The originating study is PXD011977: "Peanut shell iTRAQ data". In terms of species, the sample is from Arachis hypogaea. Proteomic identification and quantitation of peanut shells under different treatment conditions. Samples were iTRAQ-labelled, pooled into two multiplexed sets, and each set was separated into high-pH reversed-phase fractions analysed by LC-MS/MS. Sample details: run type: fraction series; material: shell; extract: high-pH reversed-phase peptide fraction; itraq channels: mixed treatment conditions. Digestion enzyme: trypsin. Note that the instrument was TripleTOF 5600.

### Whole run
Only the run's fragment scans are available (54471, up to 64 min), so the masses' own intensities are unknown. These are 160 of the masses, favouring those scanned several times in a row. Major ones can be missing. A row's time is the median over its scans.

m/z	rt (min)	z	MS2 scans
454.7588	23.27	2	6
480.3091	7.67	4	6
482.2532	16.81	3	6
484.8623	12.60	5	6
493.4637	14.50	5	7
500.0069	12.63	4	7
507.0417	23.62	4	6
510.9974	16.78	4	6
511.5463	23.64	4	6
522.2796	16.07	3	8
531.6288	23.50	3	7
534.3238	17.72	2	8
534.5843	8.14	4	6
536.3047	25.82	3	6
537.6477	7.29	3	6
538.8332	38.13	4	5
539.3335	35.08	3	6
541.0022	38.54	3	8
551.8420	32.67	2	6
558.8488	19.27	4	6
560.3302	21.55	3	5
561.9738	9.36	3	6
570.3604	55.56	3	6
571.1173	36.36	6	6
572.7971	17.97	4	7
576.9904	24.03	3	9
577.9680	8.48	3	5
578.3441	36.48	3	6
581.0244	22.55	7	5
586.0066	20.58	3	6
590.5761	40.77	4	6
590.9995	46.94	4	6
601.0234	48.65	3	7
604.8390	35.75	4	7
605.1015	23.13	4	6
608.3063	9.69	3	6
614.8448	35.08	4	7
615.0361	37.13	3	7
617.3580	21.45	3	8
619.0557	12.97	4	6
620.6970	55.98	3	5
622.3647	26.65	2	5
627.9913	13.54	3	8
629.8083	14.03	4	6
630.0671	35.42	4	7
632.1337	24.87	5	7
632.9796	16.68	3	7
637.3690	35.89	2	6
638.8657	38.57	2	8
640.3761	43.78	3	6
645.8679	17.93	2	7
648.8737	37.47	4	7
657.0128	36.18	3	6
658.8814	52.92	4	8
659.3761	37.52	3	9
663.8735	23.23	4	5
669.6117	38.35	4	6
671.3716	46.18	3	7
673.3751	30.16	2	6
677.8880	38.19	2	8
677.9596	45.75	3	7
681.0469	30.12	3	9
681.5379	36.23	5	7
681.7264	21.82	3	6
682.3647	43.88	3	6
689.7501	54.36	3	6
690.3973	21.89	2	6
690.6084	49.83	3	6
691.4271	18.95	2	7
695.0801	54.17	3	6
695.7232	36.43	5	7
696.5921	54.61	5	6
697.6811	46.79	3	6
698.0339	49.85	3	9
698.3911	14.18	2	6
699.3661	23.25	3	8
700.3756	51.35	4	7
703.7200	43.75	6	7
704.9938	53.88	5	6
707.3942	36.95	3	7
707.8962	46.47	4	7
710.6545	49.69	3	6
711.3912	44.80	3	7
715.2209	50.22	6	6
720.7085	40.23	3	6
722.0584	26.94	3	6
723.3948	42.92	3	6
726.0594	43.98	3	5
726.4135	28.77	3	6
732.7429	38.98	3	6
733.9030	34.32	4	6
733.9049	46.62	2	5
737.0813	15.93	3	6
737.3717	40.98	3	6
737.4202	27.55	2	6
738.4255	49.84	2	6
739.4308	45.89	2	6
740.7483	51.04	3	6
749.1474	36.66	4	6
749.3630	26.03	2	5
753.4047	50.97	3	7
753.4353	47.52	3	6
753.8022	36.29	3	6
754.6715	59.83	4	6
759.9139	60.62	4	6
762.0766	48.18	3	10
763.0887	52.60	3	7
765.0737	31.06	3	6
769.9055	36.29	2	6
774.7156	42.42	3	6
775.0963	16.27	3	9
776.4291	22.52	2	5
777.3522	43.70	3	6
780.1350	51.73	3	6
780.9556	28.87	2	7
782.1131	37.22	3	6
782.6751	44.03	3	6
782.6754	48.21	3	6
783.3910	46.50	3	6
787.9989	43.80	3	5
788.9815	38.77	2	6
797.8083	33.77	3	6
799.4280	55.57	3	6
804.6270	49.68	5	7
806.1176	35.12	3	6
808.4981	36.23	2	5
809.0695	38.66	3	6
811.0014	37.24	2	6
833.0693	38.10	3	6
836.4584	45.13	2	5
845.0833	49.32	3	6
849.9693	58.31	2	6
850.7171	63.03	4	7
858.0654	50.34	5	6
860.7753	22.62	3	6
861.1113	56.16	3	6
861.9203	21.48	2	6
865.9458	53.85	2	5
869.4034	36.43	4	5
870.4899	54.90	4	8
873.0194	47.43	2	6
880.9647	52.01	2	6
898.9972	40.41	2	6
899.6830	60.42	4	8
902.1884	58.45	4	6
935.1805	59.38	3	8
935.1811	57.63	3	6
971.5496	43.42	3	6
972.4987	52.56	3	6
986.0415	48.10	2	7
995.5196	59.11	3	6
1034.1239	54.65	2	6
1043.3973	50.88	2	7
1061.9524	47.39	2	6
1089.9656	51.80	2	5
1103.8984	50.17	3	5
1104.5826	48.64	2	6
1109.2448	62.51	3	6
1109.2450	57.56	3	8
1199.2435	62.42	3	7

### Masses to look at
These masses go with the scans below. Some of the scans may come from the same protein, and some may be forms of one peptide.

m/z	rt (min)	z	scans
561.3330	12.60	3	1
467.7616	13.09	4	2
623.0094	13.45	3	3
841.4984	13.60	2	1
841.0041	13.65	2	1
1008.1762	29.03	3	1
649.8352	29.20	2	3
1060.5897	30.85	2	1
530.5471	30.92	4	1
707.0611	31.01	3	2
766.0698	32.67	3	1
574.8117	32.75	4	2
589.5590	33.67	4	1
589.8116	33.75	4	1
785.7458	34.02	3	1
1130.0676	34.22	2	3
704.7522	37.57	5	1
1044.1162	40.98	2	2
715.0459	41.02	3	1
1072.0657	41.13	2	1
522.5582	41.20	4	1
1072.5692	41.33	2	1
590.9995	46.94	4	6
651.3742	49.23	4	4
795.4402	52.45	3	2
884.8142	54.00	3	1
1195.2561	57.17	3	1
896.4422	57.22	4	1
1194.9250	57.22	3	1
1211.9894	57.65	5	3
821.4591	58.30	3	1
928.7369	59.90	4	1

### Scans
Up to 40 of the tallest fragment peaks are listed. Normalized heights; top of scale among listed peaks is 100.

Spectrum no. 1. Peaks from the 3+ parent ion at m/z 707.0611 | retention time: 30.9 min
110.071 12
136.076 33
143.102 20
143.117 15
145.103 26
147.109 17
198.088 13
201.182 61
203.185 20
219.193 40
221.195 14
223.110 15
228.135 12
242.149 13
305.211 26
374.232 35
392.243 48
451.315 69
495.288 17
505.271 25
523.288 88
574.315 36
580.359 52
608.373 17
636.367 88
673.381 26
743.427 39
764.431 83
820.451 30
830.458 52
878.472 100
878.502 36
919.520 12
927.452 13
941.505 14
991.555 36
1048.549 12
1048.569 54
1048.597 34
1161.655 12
Candidate peptides:
  (itraq8)-SMLQNLGLQSYEK(itraq8): confident, 99%
What each peak is: 451.315 is y1 +K(itraq8) | 580.359 is y2 +E | 743.427 is y3 +Y | 830.458 is y4 +S | 392.243 is b1 +(itraq8)-S | 523.288 is b2 +M | 636.367 is b3 +L | 764.431 is b4 +Q | 878.472 is b5 +N | 991.555 is b6 +L | 1048.569 is b7 +G | 1161.655 is b8 +L | 941.505 is y5-NH3 | 505.271 is b2-H2O | 495.288 is a2 | 608.373 is a3 | 228.135 is NL internal | 242.149 is LQ internal | 136.076 is imm(Y) | 305.211 is whole tag

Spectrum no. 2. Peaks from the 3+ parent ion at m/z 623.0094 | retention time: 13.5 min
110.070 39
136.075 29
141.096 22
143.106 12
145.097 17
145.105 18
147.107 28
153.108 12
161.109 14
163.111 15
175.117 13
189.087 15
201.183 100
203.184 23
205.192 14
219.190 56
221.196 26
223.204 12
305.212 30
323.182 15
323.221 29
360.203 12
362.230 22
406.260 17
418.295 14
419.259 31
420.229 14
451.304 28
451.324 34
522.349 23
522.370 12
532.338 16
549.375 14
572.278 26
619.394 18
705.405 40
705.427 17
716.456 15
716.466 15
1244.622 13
Candidate peptides:
  (itraq8)-TLADMPPDEAAK(itraq8): probable, 90%
What each peak is: 451.324 is y1 +K(itraq8) | 522.349 is y2 +A | 406.260 is b1 +(itraq8)-T | 705.405 is b4 +LAD | 305.212 is whole tag

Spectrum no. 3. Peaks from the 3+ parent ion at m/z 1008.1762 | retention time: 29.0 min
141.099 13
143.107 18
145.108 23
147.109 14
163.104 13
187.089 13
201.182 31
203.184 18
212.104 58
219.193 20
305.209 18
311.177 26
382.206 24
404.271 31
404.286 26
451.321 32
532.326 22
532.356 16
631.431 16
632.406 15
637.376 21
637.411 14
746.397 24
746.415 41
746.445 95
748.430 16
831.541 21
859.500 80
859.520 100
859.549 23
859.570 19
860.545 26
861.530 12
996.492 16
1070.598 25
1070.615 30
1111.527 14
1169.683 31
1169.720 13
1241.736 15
Candidate peptides:
  (itraq8)-VQVDIPNVALEGNEEDDDEGEK(itraq8): probable, 90%
What each peak is: 451.321 is y1 +K(itraq8) | 637.376 is y3 +GE | 996.492 is y6 +DDE | 1111.527 is y7 +D | 404.286 is b1 +(itraq8)-V | 746.445 is b4 +QVD | 859.520 is b5 +I | 1070.615 is b7 +PN | 1169.683 is b8 +V | 748.430 is y4-H2O

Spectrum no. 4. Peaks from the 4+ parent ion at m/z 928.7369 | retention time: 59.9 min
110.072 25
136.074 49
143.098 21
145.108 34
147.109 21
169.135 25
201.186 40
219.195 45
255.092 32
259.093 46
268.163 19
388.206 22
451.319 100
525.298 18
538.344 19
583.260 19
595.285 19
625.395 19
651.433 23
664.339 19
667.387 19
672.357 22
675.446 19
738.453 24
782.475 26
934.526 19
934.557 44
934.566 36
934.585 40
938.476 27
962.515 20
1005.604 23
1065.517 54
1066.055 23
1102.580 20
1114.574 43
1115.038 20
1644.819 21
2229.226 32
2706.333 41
Candidate peptides:
  (itraq8)-GYFVLN(deam)DVFHFVDDGVVYSNLAPVASEK(itraq8) with an M+1 precursor: likely, 75%
  (itraq8)-GYFVLN(deam)DVFHFVDDGVVYSN(deam)LAPVASEK(itraq8): unlikely, 10%
The extra dalton could be deamidation or an isotope peak.
What each peak is, assuming the first: 451.319 is y1 +K(itraq8) | 667.387 is y3 +SE | 934.557 is y6 +PVA | 1005.604 is y7 +A | 525.298 is b2 +(itraq8)-GY | 672.357 is b3 +F | 1114.574 is b7 | 1644.819 is b11 | 1065.517 is b16++ | 2706.333 is b21 | 110.072 is imm(H) | 136.074 is imm(Y)

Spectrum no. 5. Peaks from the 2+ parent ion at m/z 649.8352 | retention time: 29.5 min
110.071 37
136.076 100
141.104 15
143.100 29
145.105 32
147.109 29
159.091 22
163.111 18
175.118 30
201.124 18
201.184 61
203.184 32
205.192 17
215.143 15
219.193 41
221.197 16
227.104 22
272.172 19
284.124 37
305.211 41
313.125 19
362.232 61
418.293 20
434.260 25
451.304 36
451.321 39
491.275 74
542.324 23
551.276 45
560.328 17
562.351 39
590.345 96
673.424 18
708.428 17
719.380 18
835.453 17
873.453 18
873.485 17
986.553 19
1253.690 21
Candidate peptides:
  (itraq8)-EGVPEGLYM: confident, 98%
What each peak is: 313.125 is y2 +YM | 434.260 is b1 +(itraq8)-E | 491.275 is b2 +G | 590.345 is b3 +V | 873.453 is b6 +PEG | 986.553 is b7 +L | 562.351 is a3 | 284.124 is PEG internal | 136.076 is imm(Y) | 305.211 is whole tag

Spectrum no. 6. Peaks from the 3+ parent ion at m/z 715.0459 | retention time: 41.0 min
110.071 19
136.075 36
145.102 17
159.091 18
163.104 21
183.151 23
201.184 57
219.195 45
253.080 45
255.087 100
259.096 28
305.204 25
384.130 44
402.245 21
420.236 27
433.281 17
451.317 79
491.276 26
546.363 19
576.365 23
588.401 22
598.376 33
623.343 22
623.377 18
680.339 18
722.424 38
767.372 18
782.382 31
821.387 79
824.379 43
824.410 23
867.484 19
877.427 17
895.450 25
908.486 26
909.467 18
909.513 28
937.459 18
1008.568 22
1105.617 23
Candidate peptides:
  (itraq8)-QC(cam)SSGLQAVADVATYIR: probable, 90%
What each peak is: 623.343 is y5 | 722.424 is y6 +V | 908.486 is y8 +AD | 680.339 is b3 +(itraq8)-QC(cam)S | 767.372 is b4 +S | 824.379 is b5 +G | 937.459 is b6 +L | 136.075 is imm(Y)

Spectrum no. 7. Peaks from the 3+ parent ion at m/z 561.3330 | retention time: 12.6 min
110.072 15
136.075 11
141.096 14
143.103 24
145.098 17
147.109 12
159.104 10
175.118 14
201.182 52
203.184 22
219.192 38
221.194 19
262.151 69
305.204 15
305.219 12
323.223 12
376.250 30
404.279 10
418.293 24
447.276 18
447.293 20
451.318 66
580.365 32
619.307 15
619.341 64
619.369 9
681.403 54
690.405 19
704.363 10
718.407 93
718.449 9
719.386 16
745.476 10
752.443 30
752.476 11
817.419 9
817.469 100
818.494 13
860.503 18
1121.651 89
Candidate peptides:
  (itraq8)-AAN(deam)GVVIATEK(itraq8): probable, 95%
What each peak is: 451.318 is y1 +K(itraq8) | 580.365 is y2 +E | 681.403 is y3 +T | 752.443 is y4 +A | 376.250 is b1 +(itraq8)-A | 447.293 is b2 +A | 619.341 is b4 +N(deam)G | 718.407 is b5 +V | 817.469 is b6 +V | 690.405 is a5

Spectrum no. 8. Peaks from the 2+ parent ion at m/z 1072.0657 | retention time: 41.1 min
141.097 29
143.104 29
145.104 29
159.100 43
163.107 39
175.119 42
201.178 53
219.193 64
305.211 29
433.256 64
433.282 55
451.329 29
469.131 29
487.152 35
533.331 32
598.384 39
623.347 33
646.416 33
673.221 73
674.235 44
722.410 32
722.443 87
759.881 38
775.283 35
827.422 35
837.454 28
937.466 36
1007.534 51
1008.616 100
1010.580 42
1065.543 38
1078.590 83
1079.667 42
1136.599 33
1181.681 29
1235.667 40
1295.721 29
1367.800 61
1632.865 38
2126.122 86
The same neutral mass as scan 6, at another charge and at about the same time. The peaks in common include scan 6's b6, y5 and y6.
Candidate peptides:
  (itraq8)-QC(cam)SSGLQAVADVATYIR: probable, 90%
What each peak is: 175.119 is y1 +R | 623.347 is y5 | 722.410 is y6 +V | 837.454 is y7 +D | 1007.534 is y9 +VA | 1078.590 is y10 +A | 937.466 is b6 | 1065.543 is b7 +Q | 433.256 is y3-H2O | 305.211 is whole tag

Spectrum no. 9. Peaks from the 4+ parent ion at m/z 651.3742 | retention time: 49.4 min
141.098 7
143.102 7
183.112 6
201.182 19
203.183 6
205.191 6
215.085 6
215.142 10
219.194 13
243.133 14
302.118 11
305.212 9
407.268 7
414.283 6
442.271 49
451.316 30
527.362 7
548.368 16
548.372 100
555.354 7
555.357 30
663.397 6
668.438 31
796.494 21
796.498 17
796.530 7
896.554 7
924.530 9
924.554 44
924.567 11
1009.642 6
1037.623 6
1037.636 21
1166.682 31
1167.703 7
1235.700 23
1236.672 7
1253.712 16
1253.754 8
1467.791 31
Candidate peptides:
  (itraq8)-HILQQLESMTIIEVDPK(itraq8): confident, 99%
What each peak is: 451.316 is y1 +K(itraq8) | 548.372 is y2 +P | 663.397 is y3 +D | 442.271 is b1 +(itraq8)-H | 555.357 is b2 +I | 668.438 is b3 +L | 796.498 is b4 +Q | 924.554 is b5 +Q | 1037.636 is b6 +L | 1166.682 is b7 +E | 1253.712 is b8 +S | 1235.700 is b8-H2O | 1467.791 is b10-H2O | 527.362 is a2 | 896.554 is a5 | 1009.642 is a6 | 243.133 is LE internal | 305.212 is whole tag

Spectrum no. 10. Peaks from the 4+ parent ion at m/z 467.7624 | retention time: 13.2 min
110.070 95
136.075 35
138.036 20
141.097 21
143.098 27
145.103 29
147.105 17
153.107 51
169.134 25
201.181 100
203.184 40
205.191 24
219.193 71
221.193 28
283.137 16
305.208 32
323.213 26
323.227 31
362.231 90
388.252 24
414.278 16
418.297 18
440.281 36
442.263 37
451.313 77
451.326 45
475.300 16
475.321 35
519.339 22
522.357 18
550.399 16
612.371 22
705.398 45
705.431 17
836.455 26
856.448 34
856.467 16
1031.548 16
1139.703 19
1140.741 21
Candidate peptides:
  (itraq8)-TLADMPPDEAAK(itraq8) with an M+1 precursor: possible, 60%
  something unlisted: possible, 40%
What each peak is: 451.313 is y1 +K(itraq8) | 522.357 is y2 +A | 1031.548 is y7 | 519.339 is b2 +(itraq8)-TL | 705.398 is b4 +AD | 836.455 is b5 +M | 305.208 is whole tag

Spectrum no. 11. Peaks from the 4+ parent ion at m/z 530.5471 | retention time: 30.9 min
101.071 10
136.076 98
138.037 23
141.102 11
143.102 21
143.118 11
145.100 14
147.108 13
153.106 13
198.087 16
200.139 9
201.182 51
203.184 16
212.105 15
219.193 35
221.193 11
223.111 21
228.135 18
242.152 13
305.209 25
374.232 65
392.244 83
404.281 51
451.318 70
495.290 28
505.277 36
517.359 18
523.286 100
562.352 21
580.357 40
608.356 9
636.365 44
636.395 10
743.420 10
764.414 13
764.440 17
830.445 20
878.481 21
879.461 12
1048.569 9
Same neutral mass as scan 1, in a different charge state and at about the same time. The peaks in common include scan 1's b3, b4, b5, b7, y1, y2, y3 and y4.
Candidate peptides:
  (itraq8)-SMLQNLGLQSYEK(itraq8): confident, 99%
What each peak is: 451.318 is y1 +K(itraq8) | 580.357 is y2 +E | 743.420 is y3 +Y | 830.445 is y4 +S | 392.244 is b1 +(itraq8)-S | 523.286 is b2 +M | 636.365 is b3 +L | 764.440 is b4 +Q | 878.481 is b5 +N | 1048.569 is b7 +LG | 562.352 is y2-H2O | 505.277 is b2-H2O | 495.290 is a2 | 200.139 is NL-CO internal | 228.135 is NL internal | 101.071 is imm(Q) | 136.076 is imm(Y) | 305.209 is whole tag

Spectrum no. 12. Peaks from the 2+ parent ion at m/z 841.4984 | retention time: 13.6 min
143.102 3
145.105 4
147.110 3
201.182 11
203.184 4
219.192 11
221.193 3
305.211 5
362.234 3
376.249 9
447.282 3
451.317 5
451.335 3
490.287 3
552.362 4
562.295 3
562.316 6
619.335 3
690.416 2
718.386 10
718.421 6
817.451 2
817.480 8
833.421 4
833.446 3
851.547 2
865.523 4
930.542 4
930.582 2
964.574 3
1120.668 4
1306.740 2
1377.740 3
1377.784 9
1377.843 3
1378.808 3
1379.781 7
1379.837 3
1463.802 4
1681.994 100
Same neutral mass as scan 7, at another charge. The peaks in common include scan 7's b1, b2, b4, b6 and y1.
Candidate peptides:
  (itraq8)-AAN(deam)GVVIATEK(itraq8): confident, 98%
What each peak is: 451.317 is y1 +K(itraq8) | 865.523 is y5 | 964.574 is y6 +V | 1120.668 is y8 +GV | 1306.740 is y10 +AN(deam) | 376.249 is b1 +(itraq8)-A | 447.282 is b2 +A | 562.316 is b3 +N(deam) | 619.335 is b4 +G | 718.386 is b5 +V | 817.480 is b6 +V | 930.542 is b7 +I | 1681.994 is precursor | 305.211 is whole tag

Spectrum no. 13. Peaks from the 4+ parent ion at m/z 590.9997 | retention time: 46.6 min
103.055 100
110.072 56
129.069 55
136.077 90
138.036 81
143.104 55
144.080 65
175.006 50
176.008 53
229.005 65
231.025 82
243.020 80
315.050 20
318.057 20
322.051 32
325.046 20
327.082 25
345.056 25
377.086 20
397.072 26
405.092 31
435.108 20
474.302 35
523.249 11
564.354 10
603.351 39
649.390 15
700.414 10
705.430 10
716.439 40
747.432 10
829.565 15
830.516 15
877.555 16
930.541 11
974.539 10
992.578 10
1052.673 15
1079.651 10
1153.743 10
Candidate peptides: unassigned

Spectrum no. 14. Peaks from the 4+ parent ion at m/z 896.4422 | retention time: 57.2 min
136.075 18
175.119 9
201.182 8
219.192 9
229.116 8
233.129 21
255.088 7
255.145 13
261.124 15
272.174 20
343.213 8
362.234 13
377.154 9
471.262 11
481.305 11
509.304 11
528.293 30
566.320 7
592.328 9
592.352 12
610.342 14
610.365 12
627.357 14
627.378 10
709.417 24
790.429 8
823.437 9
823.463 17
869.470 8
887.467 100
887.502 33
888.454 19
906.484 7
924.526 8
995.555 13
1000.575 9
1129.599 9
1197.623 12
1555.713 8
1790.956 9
Candidate peptides:
  (itraq8)-GFTVNTASDFNDVVEAFGYDELPYVGGAAPR: confident, 99%
What each peak is: 175.119 is y1 +R | 272.174 is y2 +P | 343.213 is y3 +A | 471.262 is y5 +GA | 528.293 is y6 +G | 627.357 is y7 +V | 790.429 is y8 +Y | 887.467 is y9 +P | 1000.575 is y10 +L | 1129.599 is y11 +E | 362.234 is b1 +(itraq8)-G | 509.304 is b2 +F | 610.342 is b3 +T | 709.417 is b4 +V | 823.463 is b5 +N | 924.526 is b6 +T | 995.555 is b7 +A | 1197.623 is b9 +SD | 255.145 is y2-NH3 | 592.328 is b3-H2O | 906.484 is b6-H2O | 1555.713 is b12-H2O | 481.305 is a2 | 233.129 is PY-CO internal | 261.124 is PY internal | 136.075 is imm(Y)

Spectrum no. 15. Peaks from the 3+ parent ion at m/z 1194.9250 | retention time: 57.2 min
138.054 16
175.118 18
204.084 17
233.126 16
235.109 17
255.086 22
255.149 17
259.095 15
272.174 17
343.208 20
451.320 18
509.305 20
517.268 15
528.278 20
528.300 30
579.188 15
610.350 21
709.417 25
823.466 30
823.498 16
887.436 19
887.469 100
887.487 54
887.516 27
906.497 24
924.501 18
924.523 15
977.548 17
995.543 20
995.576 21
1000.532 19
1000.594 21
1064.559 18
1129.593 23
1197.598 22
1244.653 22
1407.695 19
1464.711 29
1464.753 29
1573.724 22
Same neutral mass as scan 14, at another charge and at about the same time. Recurring here: that scan's b5, b7, b9, y1, y2, y3, y9 and y11.
Candidate peptides:
  (itraq8)-GFTVNTASDFNDVVEAFGYDELPYVGGAAPR: confident, 99%
What each peak is: 175.118 is y1 +R | 272.174 is y2 +P | 343.208 is y3 +A | 887.469 is y9 | 1129.593 is y11 +EL | 1407.695 is y13 +YD | 1464.711 is y14 +G | 509.305 is b2 +(itraq8)-GF | 610.350 is b3 +T | 709.417 is b4 +V | 823.466 is b5 +N | 924.501 is b6 +T | 995.543 is b7 +A | 1197.598 is b9 +SD | 1573.724 is b12 +FND | 255.149 is y2-NH3 | 906.497 is b6-H2O | 977.548 is b7-H2O | 1064.559 is b8-H2O

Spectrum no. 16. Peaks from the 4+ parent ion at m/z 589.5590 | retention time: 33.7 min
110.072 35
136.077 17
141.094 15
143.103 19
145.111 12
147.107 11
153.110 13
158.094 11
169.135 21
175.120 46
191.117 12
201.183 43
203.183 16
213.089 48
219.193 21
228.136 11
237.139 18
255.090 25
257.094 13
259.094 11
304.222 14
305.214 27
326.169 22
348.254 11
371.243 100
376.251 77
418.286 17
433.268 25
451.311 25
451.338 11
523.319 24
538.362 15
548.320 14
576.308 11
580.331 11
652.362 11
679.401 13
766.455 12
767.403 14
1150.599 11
Candidate peptides:
  (itraq8)-AFEDPDIIHVDDVVDPVR: probable, 90%
What each peak is: 175.120 is y1 +R | 371.243 is y3 +PV | 1150.599 is y10 | 376.251 is b1 +(itraq8)-A | 523.319 is b2 +F | 652.362 is b3 +E | 767.403 is b4 +D | 158.094 is y1-NH3 | 348.254 is a1 | 110.072 is imm(H) | 305.214 is whole tag

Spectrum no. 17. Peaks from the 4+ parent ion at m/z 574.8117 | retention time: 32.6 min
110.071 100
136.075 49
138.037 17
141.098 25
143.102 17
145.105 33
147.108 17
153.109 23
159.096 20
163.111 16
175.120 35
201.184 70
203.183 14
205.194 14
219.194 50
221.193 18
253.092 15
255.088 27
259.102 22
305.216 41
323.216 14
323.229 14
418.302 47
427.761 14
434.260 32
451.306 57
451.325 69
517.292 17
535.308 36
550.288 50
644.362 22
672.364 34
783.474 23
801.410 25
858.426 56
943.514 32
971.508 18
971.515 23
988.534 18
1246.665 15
Candidate peptides:
  (itraq8)-ETHEGLQFLEDELK(itraq8): confident, 99%
What each peak is: 451.325 is y1 +K(itraq8) | 434.260 is b1 +(itraq8)-E | 535.308 is b2 +T | 672.364 is b3 +H | 801.410 is b4 +E | 858.426 is b5 +G | 971.508 is b6 +L | 550.288 is b7++ +Q | 1246.665 is b8 +F | 517.292 is b2-H2O | 644.362 is a3 | 943.514 is a6 | 110.071 is imm(H) | 305.216 is whole tag

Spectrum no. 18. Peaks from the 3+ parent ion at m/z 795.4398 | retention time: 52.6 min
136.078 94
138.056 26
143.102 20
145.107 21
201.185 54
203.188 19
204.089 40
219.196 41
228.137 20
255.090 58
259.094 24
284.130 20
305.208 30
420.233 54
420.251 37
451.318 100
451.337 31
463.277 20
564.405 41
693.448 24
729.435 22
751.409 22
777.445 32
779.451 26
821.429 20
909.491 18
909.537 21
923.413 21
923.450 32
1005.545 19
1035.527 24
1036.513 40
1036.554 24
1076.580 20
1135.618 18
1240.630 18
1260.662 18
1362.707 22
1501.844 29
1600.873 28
Candidate peptides:
  (itraq8)-TSADEN(deam)LVQVLESEIK(itraq8): probable, 85%
  something unlisted: unlikely, 15%
What each peak is: 451.318 is y1 +K(itraq8) | 564.405 is y2 +I | 693.448 is y3 +E | 1036.513 is b7 | 1362.707 is b10 +VQV

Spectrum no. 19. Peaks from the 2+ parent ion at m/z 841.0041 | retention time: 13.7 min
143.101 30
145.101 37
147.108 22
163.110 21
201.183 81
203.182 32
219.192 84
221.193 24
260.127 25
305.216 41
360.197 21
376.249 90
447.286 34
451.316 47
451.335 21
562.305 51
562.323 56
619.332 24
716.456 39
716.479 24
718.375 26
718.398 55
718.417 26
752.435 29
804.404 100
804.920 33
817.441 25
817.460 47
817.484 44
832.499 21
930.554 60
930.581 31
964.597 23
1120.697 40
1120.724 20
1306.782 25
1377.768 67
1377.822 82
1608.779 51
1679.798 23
Against scan 7, this peptide measures about 0.98 Da lighter. Shared peaks include scan 7's b1, b2, y1 and y4.
Candidate peptides:
  (itraq8)-AANGVVIATEK(itraq8): confident, 99%
What each peak is: 451.316 is y1 +K(itraq8) | 752.435 is y4 +ATE | 964.597 is y6 +VI | 1120.697 is y8 +GV | 376.249 is b1 +(itraq8)-A | 447.286 is b2 +A | 832.499 is precursor-NH3++

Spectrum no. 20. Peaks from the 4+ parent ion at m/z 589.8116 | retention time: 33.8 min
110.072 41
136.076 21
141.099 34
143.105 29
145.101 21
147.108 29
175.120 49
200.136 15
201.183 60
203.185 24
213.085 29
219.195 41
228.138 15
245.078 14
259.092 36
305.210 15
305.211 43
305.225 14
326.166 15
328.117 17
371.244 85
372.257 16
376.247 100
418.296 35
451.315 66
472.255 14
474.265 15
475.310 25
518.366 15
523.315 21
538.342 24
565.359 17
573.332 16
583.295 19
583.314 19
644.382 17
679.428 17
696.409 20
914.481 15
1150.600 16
Candidate peptides: no peptide assigned

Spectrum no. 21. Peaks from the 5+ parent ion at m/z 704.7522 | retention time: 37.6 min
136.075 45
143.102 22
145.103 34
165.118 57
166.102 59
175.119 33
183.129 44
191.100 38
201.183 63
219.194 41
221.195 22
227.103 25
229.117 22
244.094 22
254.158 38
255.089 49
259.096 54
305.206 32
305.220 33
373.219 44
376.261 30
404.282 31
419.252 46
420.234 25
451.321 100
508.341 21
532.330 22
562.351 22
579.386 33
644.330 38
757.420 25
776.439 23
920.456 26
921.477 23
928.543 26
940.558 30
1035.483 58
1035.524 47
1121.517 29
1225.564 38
Candidate peptides:
  (itraq8)-NLNESEDQLAYEGPEFTDLDENLQK(itraq8): possible, 60%
  something unlisted: possible, 40%
What each peak is: 451.321 is y1 +K(itraq8) | 579.386 is y2 +Q | 419.252 is b1 +(itraq8)-N | 532.330 is b2 +L | 562.351 is y2-NH3 | 757.420 is b4-H2O | 136.075 is imm(Y)

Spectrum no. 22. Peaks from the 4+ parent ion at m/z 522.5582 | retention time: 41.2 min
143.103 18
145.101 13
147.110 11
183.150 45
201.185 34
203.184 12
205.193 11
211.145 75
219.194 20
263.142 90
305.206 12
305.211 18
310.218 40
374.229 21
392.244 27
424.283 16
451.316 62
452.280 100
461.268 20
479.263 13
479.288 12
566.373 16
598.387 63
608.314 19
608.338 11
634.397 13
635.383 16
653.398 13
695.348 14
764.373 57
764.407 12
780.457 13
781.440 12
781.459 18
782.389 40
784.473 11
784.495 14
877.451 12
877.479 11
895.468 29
Candidate peptides:
  (itraq8)-SSESSIPLVVSVFK(itraq8): confident, 99%
What each peak is: 451.316 is y1 +K(itraq8) | 598.387 is y2 +F | 784.495 is y4 +SV | 392.244 is b1 +(itraq8)-S | 608.314 is b3 +SE | 695.348 is b4 +S | 782.389 is b5 +S | 895.468 is b6 +I | 461.268 is b2-H2O | 764.373 is b5-H2O | 877.451 is b6-H2O | 305.211 is whole tag

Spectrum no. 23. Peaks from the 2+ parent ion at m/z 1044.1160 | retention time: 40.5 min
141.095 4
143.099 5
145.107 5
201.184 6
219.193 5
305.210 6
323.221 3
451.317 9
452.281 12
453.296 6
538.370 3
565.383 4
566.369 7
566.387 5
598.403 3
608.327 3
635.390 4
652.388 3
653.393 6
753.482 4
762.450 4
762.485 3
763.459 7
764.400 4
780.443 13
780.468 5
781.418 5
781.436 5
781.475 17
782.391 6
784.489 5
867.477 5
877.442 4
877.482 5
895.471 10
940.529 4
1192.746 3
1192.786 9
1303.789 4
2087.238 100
Same neutral mass as scan 22, in a different charge state. Shared peaks include scan 22's b3, b5, b6, y1 and y4.
Candidate peptides:
  (itraq8)-SSESSIPLVVSVFK(itraq8): probable, 90%
What each peak is: 451.317 is y1 +K(itraq8) | 784.489 is y4 +SVF | 1192.746 is y8 | 608.327 is b3 +(itraq8)-SSE | 782.391 is b5 +SS | 895.471 is b6 +I | 877.442 is b6-H2O | 867.477 is a6 | 2087.238 is precursor

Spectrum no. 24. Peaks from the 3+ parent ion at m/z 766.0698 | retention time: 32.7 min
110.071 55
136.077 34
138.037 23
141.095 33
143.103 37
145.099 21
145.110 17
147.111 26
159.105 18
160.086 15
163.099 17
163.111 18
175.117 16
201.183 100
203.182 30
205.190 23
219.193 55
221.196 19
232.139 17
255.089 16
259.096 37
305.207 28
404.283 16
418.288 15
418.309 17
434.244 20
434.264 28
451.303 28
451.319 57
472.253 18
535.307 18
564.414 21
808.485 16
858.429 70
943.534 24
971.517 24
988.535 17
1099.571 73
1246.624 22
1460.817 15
The same neutral mass as scan 17, in a different charge state and at about the same time. Shared peaks include scan 17's b2, b5, b6 and y1.
Candidate peptides:
  (itraq8)-ETHEGLQFLEDELK(itraq8): probable, 90%
What each peak is: 451.319 is y1 +K(itraq8) | 808.485 is y4 +DEL | 535.307 is b2 +(itraq8)-ET | 858.429 is b5 +HEG | 971.517 is b6 +L | 1099.571 is b7 +Q | 1246.624 is b8 +F | 110.071 is imm(H)

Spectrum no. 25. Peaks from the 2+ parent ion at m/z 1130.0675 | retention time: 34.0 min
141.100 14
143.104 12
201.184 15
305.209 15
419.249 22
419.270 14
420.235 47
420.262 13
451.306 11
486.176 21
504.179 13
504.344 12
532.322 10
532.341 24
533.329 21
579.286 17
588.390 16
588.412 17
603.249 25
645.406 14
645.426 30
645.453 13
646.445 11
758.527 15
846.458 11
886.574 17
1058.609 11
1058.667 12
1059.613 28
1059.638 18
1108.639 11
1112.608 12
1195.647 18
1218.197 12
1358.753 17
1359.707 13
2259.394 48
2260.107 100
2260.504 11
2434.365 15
Candidate peptides:
  (itraq8)-NLSPNVTEYEIDQEFR with an M+1 precursor: possible, 45%
  something unlisted: possible, 55%
What each peak is: 579.286 is y4 | 419.249 is b1 +(itraq8)-N | 532.341 is b2 +L | 504.344 is a2

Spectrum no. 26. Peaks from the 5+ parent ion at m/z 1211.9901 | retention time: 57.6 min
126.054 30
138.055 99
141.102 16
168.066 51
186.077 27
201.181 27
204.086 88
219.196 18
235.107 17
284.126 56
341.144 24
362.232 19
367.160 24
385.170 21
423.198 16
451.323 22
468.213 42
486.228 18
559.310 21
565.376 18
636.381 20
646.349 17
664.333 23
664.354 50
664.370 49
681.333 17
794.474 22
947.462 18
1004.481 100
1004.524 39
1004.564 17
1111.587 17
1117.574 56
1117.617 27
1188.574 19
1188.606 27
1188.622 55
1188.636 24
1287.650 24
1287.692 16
Candidate peptides: none found

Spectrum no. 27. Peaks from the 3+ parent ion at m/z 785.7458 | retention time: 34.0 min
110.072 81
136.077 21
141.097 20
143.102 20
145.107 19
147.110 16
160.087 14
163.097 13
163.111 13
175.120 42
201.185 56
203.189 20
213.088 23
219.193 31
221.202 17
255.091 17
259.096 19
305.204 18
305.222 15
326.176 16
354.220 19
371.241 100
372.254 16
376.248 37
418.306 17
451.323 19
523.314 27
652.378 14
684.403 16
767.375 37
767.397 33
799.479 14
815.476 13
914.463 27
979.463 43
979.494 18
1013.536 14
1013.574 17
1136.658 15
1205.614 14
The same neutral mass as scan 16, at another charge and at about the same time. The peaks in common include that scan's b1, b2, b4, y1 and y3.
Candidate peptides:
  (itraq8)-AFEDPDIIHVDDVVDPVR: confident, 99%
What each peak is: 175.120 is y1 +R | 371.241 is y3 +PV | 684.403 is y6 +VVD | 914.463 is y8 +DD | 1013.536 is y9 +V | 376.248 is b1 +(itraq8)-A | 523.314 is b2 +F | 767.397 is b4 +ED | 979.463 is b6 +PD | 1205.614 is b8 +II | 354.220 is y3-NH3 | 213.088 is DP internal | 110.072 is imm(H)

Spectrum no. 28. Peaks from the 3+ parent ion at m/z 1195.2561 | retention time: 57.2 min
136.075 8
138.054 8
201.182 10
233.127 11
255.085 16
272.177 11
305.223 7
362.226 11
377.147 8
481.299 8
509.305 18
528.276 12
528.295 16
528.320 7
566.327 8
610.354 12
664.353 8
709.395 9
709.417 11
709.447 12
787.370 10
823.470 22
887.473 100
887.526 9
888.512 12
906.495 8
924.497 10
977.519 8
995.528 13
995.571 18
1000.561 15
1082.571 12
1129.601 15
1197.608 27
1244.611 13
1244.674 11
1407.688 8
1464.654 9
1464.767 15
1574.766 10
Candidate peptides:
  (itraq8)-GFTVNTASDFNDVVEAFGYDELPYVGGAAPR with an M+1 precursor: confident, 98%
What each peak is: 272.177 is y2 +PR | 528.295 is y6 | 887.473 is y9 +PYV | 1000.561 is y10 +L | 1129.601 is y11 +E | 1244.611 is y12 +D | 1407.688 is y13 +Y | 509.305 is b2 +(itraq8)-GF | 610.354 is b3 +T | 709.417 is b4 +V | 823.470 is b5 +N | 924.497 is b6 +T | 995.528 is b7 +A | 1082.571 is b8 +S | 1197.608 is b9 +D | 906.495 is b6-H2O | 977.519 is b7-H2O | 481.299 is a2 | 377.147 is DFN internal | 136.075 is imm(Y)

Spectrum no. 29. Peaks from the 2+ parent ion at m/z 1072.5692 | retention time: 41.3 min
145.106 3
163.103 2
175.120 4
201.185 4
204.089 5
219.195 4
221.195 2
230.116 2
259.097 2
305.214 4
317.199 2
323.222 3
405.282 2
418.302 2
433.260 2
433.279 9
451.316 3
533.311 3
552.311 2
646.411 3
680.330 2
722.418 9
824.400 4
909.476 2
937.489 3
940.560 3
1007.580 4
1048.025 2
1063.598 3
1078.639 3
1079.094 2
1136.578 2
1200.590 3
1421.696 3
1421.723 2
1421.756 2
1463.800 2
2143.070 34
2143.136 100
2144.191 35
Candidate peptides:
  (itraq8)-QC(cam)SSGLQAVADVATYIR with an M+1 precursor: probable, 90%
What each peak is: 175.120 is y1 +R | 552.311 is y4 +TYI | 722.418 is y6 +VA | 1463.800 is y14 | 433.279 is b1 +(itraq8)-Q | 680.330 is b3 +C(cam)S | 824.400 is b5 +SG | 937.489 is b6 +L | 1136.578 is b8 +QA | 1421.696 is b11 +VAD | 433.260 is y3-H2O | 405.282 is a1 | 2143.136 is precursor | 305.214 is whole tag

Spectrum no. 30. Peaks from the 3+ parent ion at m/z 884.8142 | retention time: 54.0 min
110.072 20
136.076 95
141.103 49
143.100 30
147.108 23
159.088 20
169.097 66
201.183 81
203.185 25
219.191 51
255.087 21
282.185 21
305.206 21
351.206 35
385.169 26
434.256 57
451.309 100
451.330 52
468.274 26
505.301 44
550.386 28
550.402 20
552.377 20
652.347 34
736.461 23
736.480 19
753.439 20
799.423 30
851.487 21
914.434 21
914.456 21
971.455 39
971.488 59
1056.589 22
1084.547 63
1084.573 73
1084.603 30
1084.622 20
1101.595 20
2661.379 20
Candidate peptides:
  (itraq8)-EAFFN(deam)GIPAISVSYDWVK(itraq8): confident, 99%
What each peak is: 451.309 is y1 +K(itraq8) | 550.386 is y2 +V | 736.461 is y3 +W | 851.487 is y4 +D | 1101.595 is y6 +SY | 434.256 is b1 +(itraq8)-E | 505.301 is b2 +A | 799.423 is b4 +FF | 914.456 is b5 +N(deam) | 971.488 is b6 +G | 1084.573 is b7 +I | 136.076 is imm(Y)

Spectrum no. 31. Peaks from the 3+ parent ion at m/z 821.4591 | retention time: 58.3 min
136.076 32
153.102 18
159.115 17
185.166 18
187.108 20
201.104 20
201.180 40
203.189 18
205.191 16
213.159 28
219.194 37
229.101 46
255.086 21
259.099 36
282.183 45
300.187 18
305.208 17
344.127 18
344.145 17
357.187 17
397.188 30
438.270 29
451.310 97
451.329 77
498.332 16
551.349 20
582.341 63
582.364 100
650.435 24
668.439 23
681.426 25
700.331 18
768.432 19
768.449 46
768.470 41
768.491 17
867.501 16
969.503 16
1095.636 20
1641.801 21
Candidate peptides:
  VLSVVGLLQDEVDPMVSVMK(itraq8): probable, 90%
What each peak is: 451.310 is y1 +K(itraq8) | 582.364 is y2 +M | 681.426 is y3 +V | 768.449 is y4 +S | 1095.636 is y7 +PMV | 213.159 is b2 +VL | 300.187 is b3 +S | 498.332 is b5 +VV | 668.439 is b7 +GL | 282.183 is b3-H2O | 650.435 is b7-H2O | 185.166 is a2 | 344.127 is DPM internal | 344.145 is DEV internal

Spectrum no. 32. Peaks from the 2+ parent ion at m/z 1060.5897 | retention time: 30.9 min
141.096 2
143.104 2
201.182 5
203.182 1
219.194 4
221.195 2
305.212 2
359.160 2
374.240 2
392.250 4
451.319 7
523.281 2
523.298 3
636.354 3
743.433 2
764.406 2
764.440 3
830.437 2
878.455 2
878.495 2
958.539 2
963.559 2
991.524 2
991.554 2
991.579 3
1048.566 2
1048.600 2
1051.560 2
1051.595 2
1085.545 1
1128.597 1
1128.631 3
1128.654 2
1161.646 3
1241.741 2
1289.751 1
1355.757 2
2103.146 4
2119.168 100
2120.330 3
Candidate peptides:
  (itraq8)-SMLQNLGLQSYEK(itraq8) with an M+1 precursor: confident, 99%
What each peak is: 451.319 is y1 +K(itraq8) | 743.433 is y3 +YE | 1128.631 is y7 | 1355.757 is y9 +NL | 392.250 is b1 +(itraq8)-S | 523.281 is b2 +M | 764.440 is b4 +LQ | 878.455 is b5 +N | 991.554 is b6 +L | 1048.566 is b7 +G | 1161.646 is b8 +L | 963.559 is a6 | 1051.560 is precursor-NH3++ | 2119.168 is precursor | 305.212 is whole tag

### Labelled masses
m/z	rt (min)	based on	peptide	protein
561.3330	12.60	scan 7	(itraq8)-AAN(deam)GVVIATEK(itraq8)	Proteasome alpha-type subunits domain-containing protein (A0A445CH21)
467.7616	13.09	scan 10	(itraq8)-TLADMPPDEAAK(itraq8) with an M+1 precursor (uncertain)	Obg-like ATPase 1 (A0A444ZDX5), if the peptide is right
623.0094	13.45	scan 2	(itraq8)-TLADMPPDEAAK(itraq8)	Obg-like ATPase 1 (A0A444ZDX5)
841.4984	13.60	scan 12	(itraq8)-AAN(deam)GVVIATEK(itraq8)	Proteasome alpha-type subunits domain-containing protein (A0A445CH21)
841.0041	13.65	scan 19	(itraq8)-AANGVVIATEK(itraq8)	Proteasome alpha-type subunits domain-containing protein (A0A445CH21)
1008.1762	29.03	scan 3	(itraq8)-VQVDIPNVALEGNEEDDDEGEK(itraq8)	Mitochondrial glycoprotein family protein (A0A444ZNM1)
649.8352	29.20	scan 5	(itraq8)-EGVPEGLYM	AAA+ ATPase domain-containing protein (A0A445CPZ1)
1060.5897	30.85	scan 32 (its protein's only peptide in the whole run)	(itraq8)-SMLQNLGLQSYEK(itraq8) with an M+1 precursor	SAM domain-containing protein (A0A444X4N2) (rests on one peptide)
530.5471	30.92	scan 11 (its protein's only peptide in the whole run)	(itraq8)-SMLQNLGLQSYEK(itraq8)	SAM domain-containing protein (A0A444X4N2) (rests on one peptide)
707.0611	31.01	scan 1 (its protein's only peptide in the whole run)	(itraq8)-SMLQNLGLQSYEK(itraq8)	SAM domain-containing protein (A0A444X4N2) (rests on one peptide)
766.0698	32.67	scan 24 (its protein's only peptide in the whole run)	(itraq8)-ETHEGLQFLEDELK(itraq8)	glutathione transferase (A0A445A1C6) (rests on one peptide)
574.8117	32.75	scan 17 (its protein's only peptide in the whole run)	(itraq8)-ETHEGLQFLEDELK(itraq8)	glutathione transferase (A0A445A1C6) (rests on one peptide)
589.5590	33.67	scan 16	(itraq8)-AFEDPDIIHVDDVVDPVR	Obg-like ATPase 1 (A0A444ZDX5)
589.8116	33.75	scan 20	unknown	-
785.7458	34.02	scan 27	(itraq8)-AFEDPDIIHVDDVVDPVR	Obg-like ATPase 1 (A0A444ZDX5)
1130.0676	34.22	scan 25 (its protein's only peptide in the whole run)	(itraq8)-NLSPNVTEYEIDQEFR with an M+1 precursor (only a guess)	G3BP-like protein (A0A445CPT4), if the peptide is right (rests on one peptide)
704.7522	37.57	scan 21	(itraq8)-NLNESEDQLAYEGPEFTDLDENLQK(itraq8) (uncertain)	Mitochondrial glycoprotein family protein (A0A444ZNM1), if the peptide is right
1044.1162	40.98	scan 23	(itraq8)-SSESSIPLVVSVFK(itraq8)	Mitochondrial glycoprotein family protein (A0A444ZNM1)
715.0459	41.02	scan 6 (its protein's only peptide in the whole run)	(itraq8)-QC(cam)SSGLQAVADVATYIR	acetyl-CoA C-acyltransferase (A0A445EC89) (rests on one peptide)
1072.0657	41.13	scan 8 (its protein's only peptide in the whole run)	(itraq8)-QC(cam)SSGLQAVADVATYIR	acetyl-CoA C-acyltransferase (A0A445EC89) (rests on one peptide)
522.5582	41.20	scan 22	(itraq8)-SSESSIPLVVSVFK(itraq8)	Mitochondrial glycoprotein family protein (A0A444ZNM1)
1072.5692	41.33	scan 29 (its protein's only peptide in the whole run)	(itraq8)-QC(cam)SSGLQAVADVATYIR with an M+1 precursor	acetyl-CoA C-acyltransferase (A0A445EC89) (rests on one peptide)
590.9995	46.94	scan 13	unknown	-
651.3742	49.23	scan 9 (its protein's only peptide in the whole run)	(itraq8)-HILQQLESMTIIEVDPK(itraq8)	40S ribosomal protein (A0A445DBF3) (rests on one peptide)
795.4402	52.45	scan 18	(itraq8)-TSADEN(deam)LVQVLESEIK(itraq8)	Mitochondrial glycoprotein family protein (A0A444ZNM1)
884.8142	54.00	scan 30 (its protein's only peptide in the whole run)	(itraq8)-EAFFN(deam)GIPAISVSYDWVK(itraq8)	Survival protein SurE-like phosphatase/nucleotidase domain-containing protein (A0A445D7M5) (rests on one peptide)
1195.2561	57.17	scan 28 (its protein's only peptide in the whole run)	(itraq8)-GFTVNTASDFNDVVEAFGYDELPYVGGAAPR with an M+1 precursor	TauD/TfdA-like domain-containing protein (A0A444Y8W7) (rests on one peptide)
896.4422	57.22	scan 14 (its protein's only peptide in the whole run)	(itraq8)-GFTVNTASDFNDVVEAFGYDELPYVGGAAPR	TauD/TfdA-like domain-containing protein (A0A444Y8W7) (rests on one peptide)
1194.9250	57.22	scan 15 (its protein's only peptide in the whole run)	(itraq8)-GFTVNTASDFNDVVEAFGYDELPYVGGAAPR	TauD/TfdA-like domain-containing protein (A0A444Y8W7) (rests on one peptide)
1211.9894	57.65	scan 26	unknown	-
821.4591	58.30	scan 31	VLSVVGLLQDEVDPMVSVMK(itraq8)	AAA+ ATPase domain-containing protein (A0A445CPZ1)
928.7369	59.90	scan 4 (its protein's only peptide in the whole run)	(itraq8)-GYFVLN(deam)DVFHFVDDGVVYSNLAPVASEK(itraq8) with an M+1 precursor (uncertain)	G3BP-like protein (A0A445CPT4) (rests on one peptide)

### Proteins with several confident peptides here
- Scans 2, 16 and 27: 2 peptides of Obg-like ATPase 1 (Ahy_B04g069871, A0A444ZDX5). These scans cover residues 128-145 and 269-280 of its 394 residues. Scan 10 may belong here too.
- Scans 3, 18, 22 and 23: 3 peptides of Mitochondrial glycoprotein family protein (Ahy_B04g072628, A0A444ZNM1). These scans cover residues 65-80 and 123-158 of its 242 residues. Scan 21 may belong here too.
- Scans 5 and 31: 2 peptides of AAA+ ATPase domain-containing protein (Ahy_A06g027839, A0A445CPZ1). These scans cover residues 162-181 and 438-446 of its 446 residues.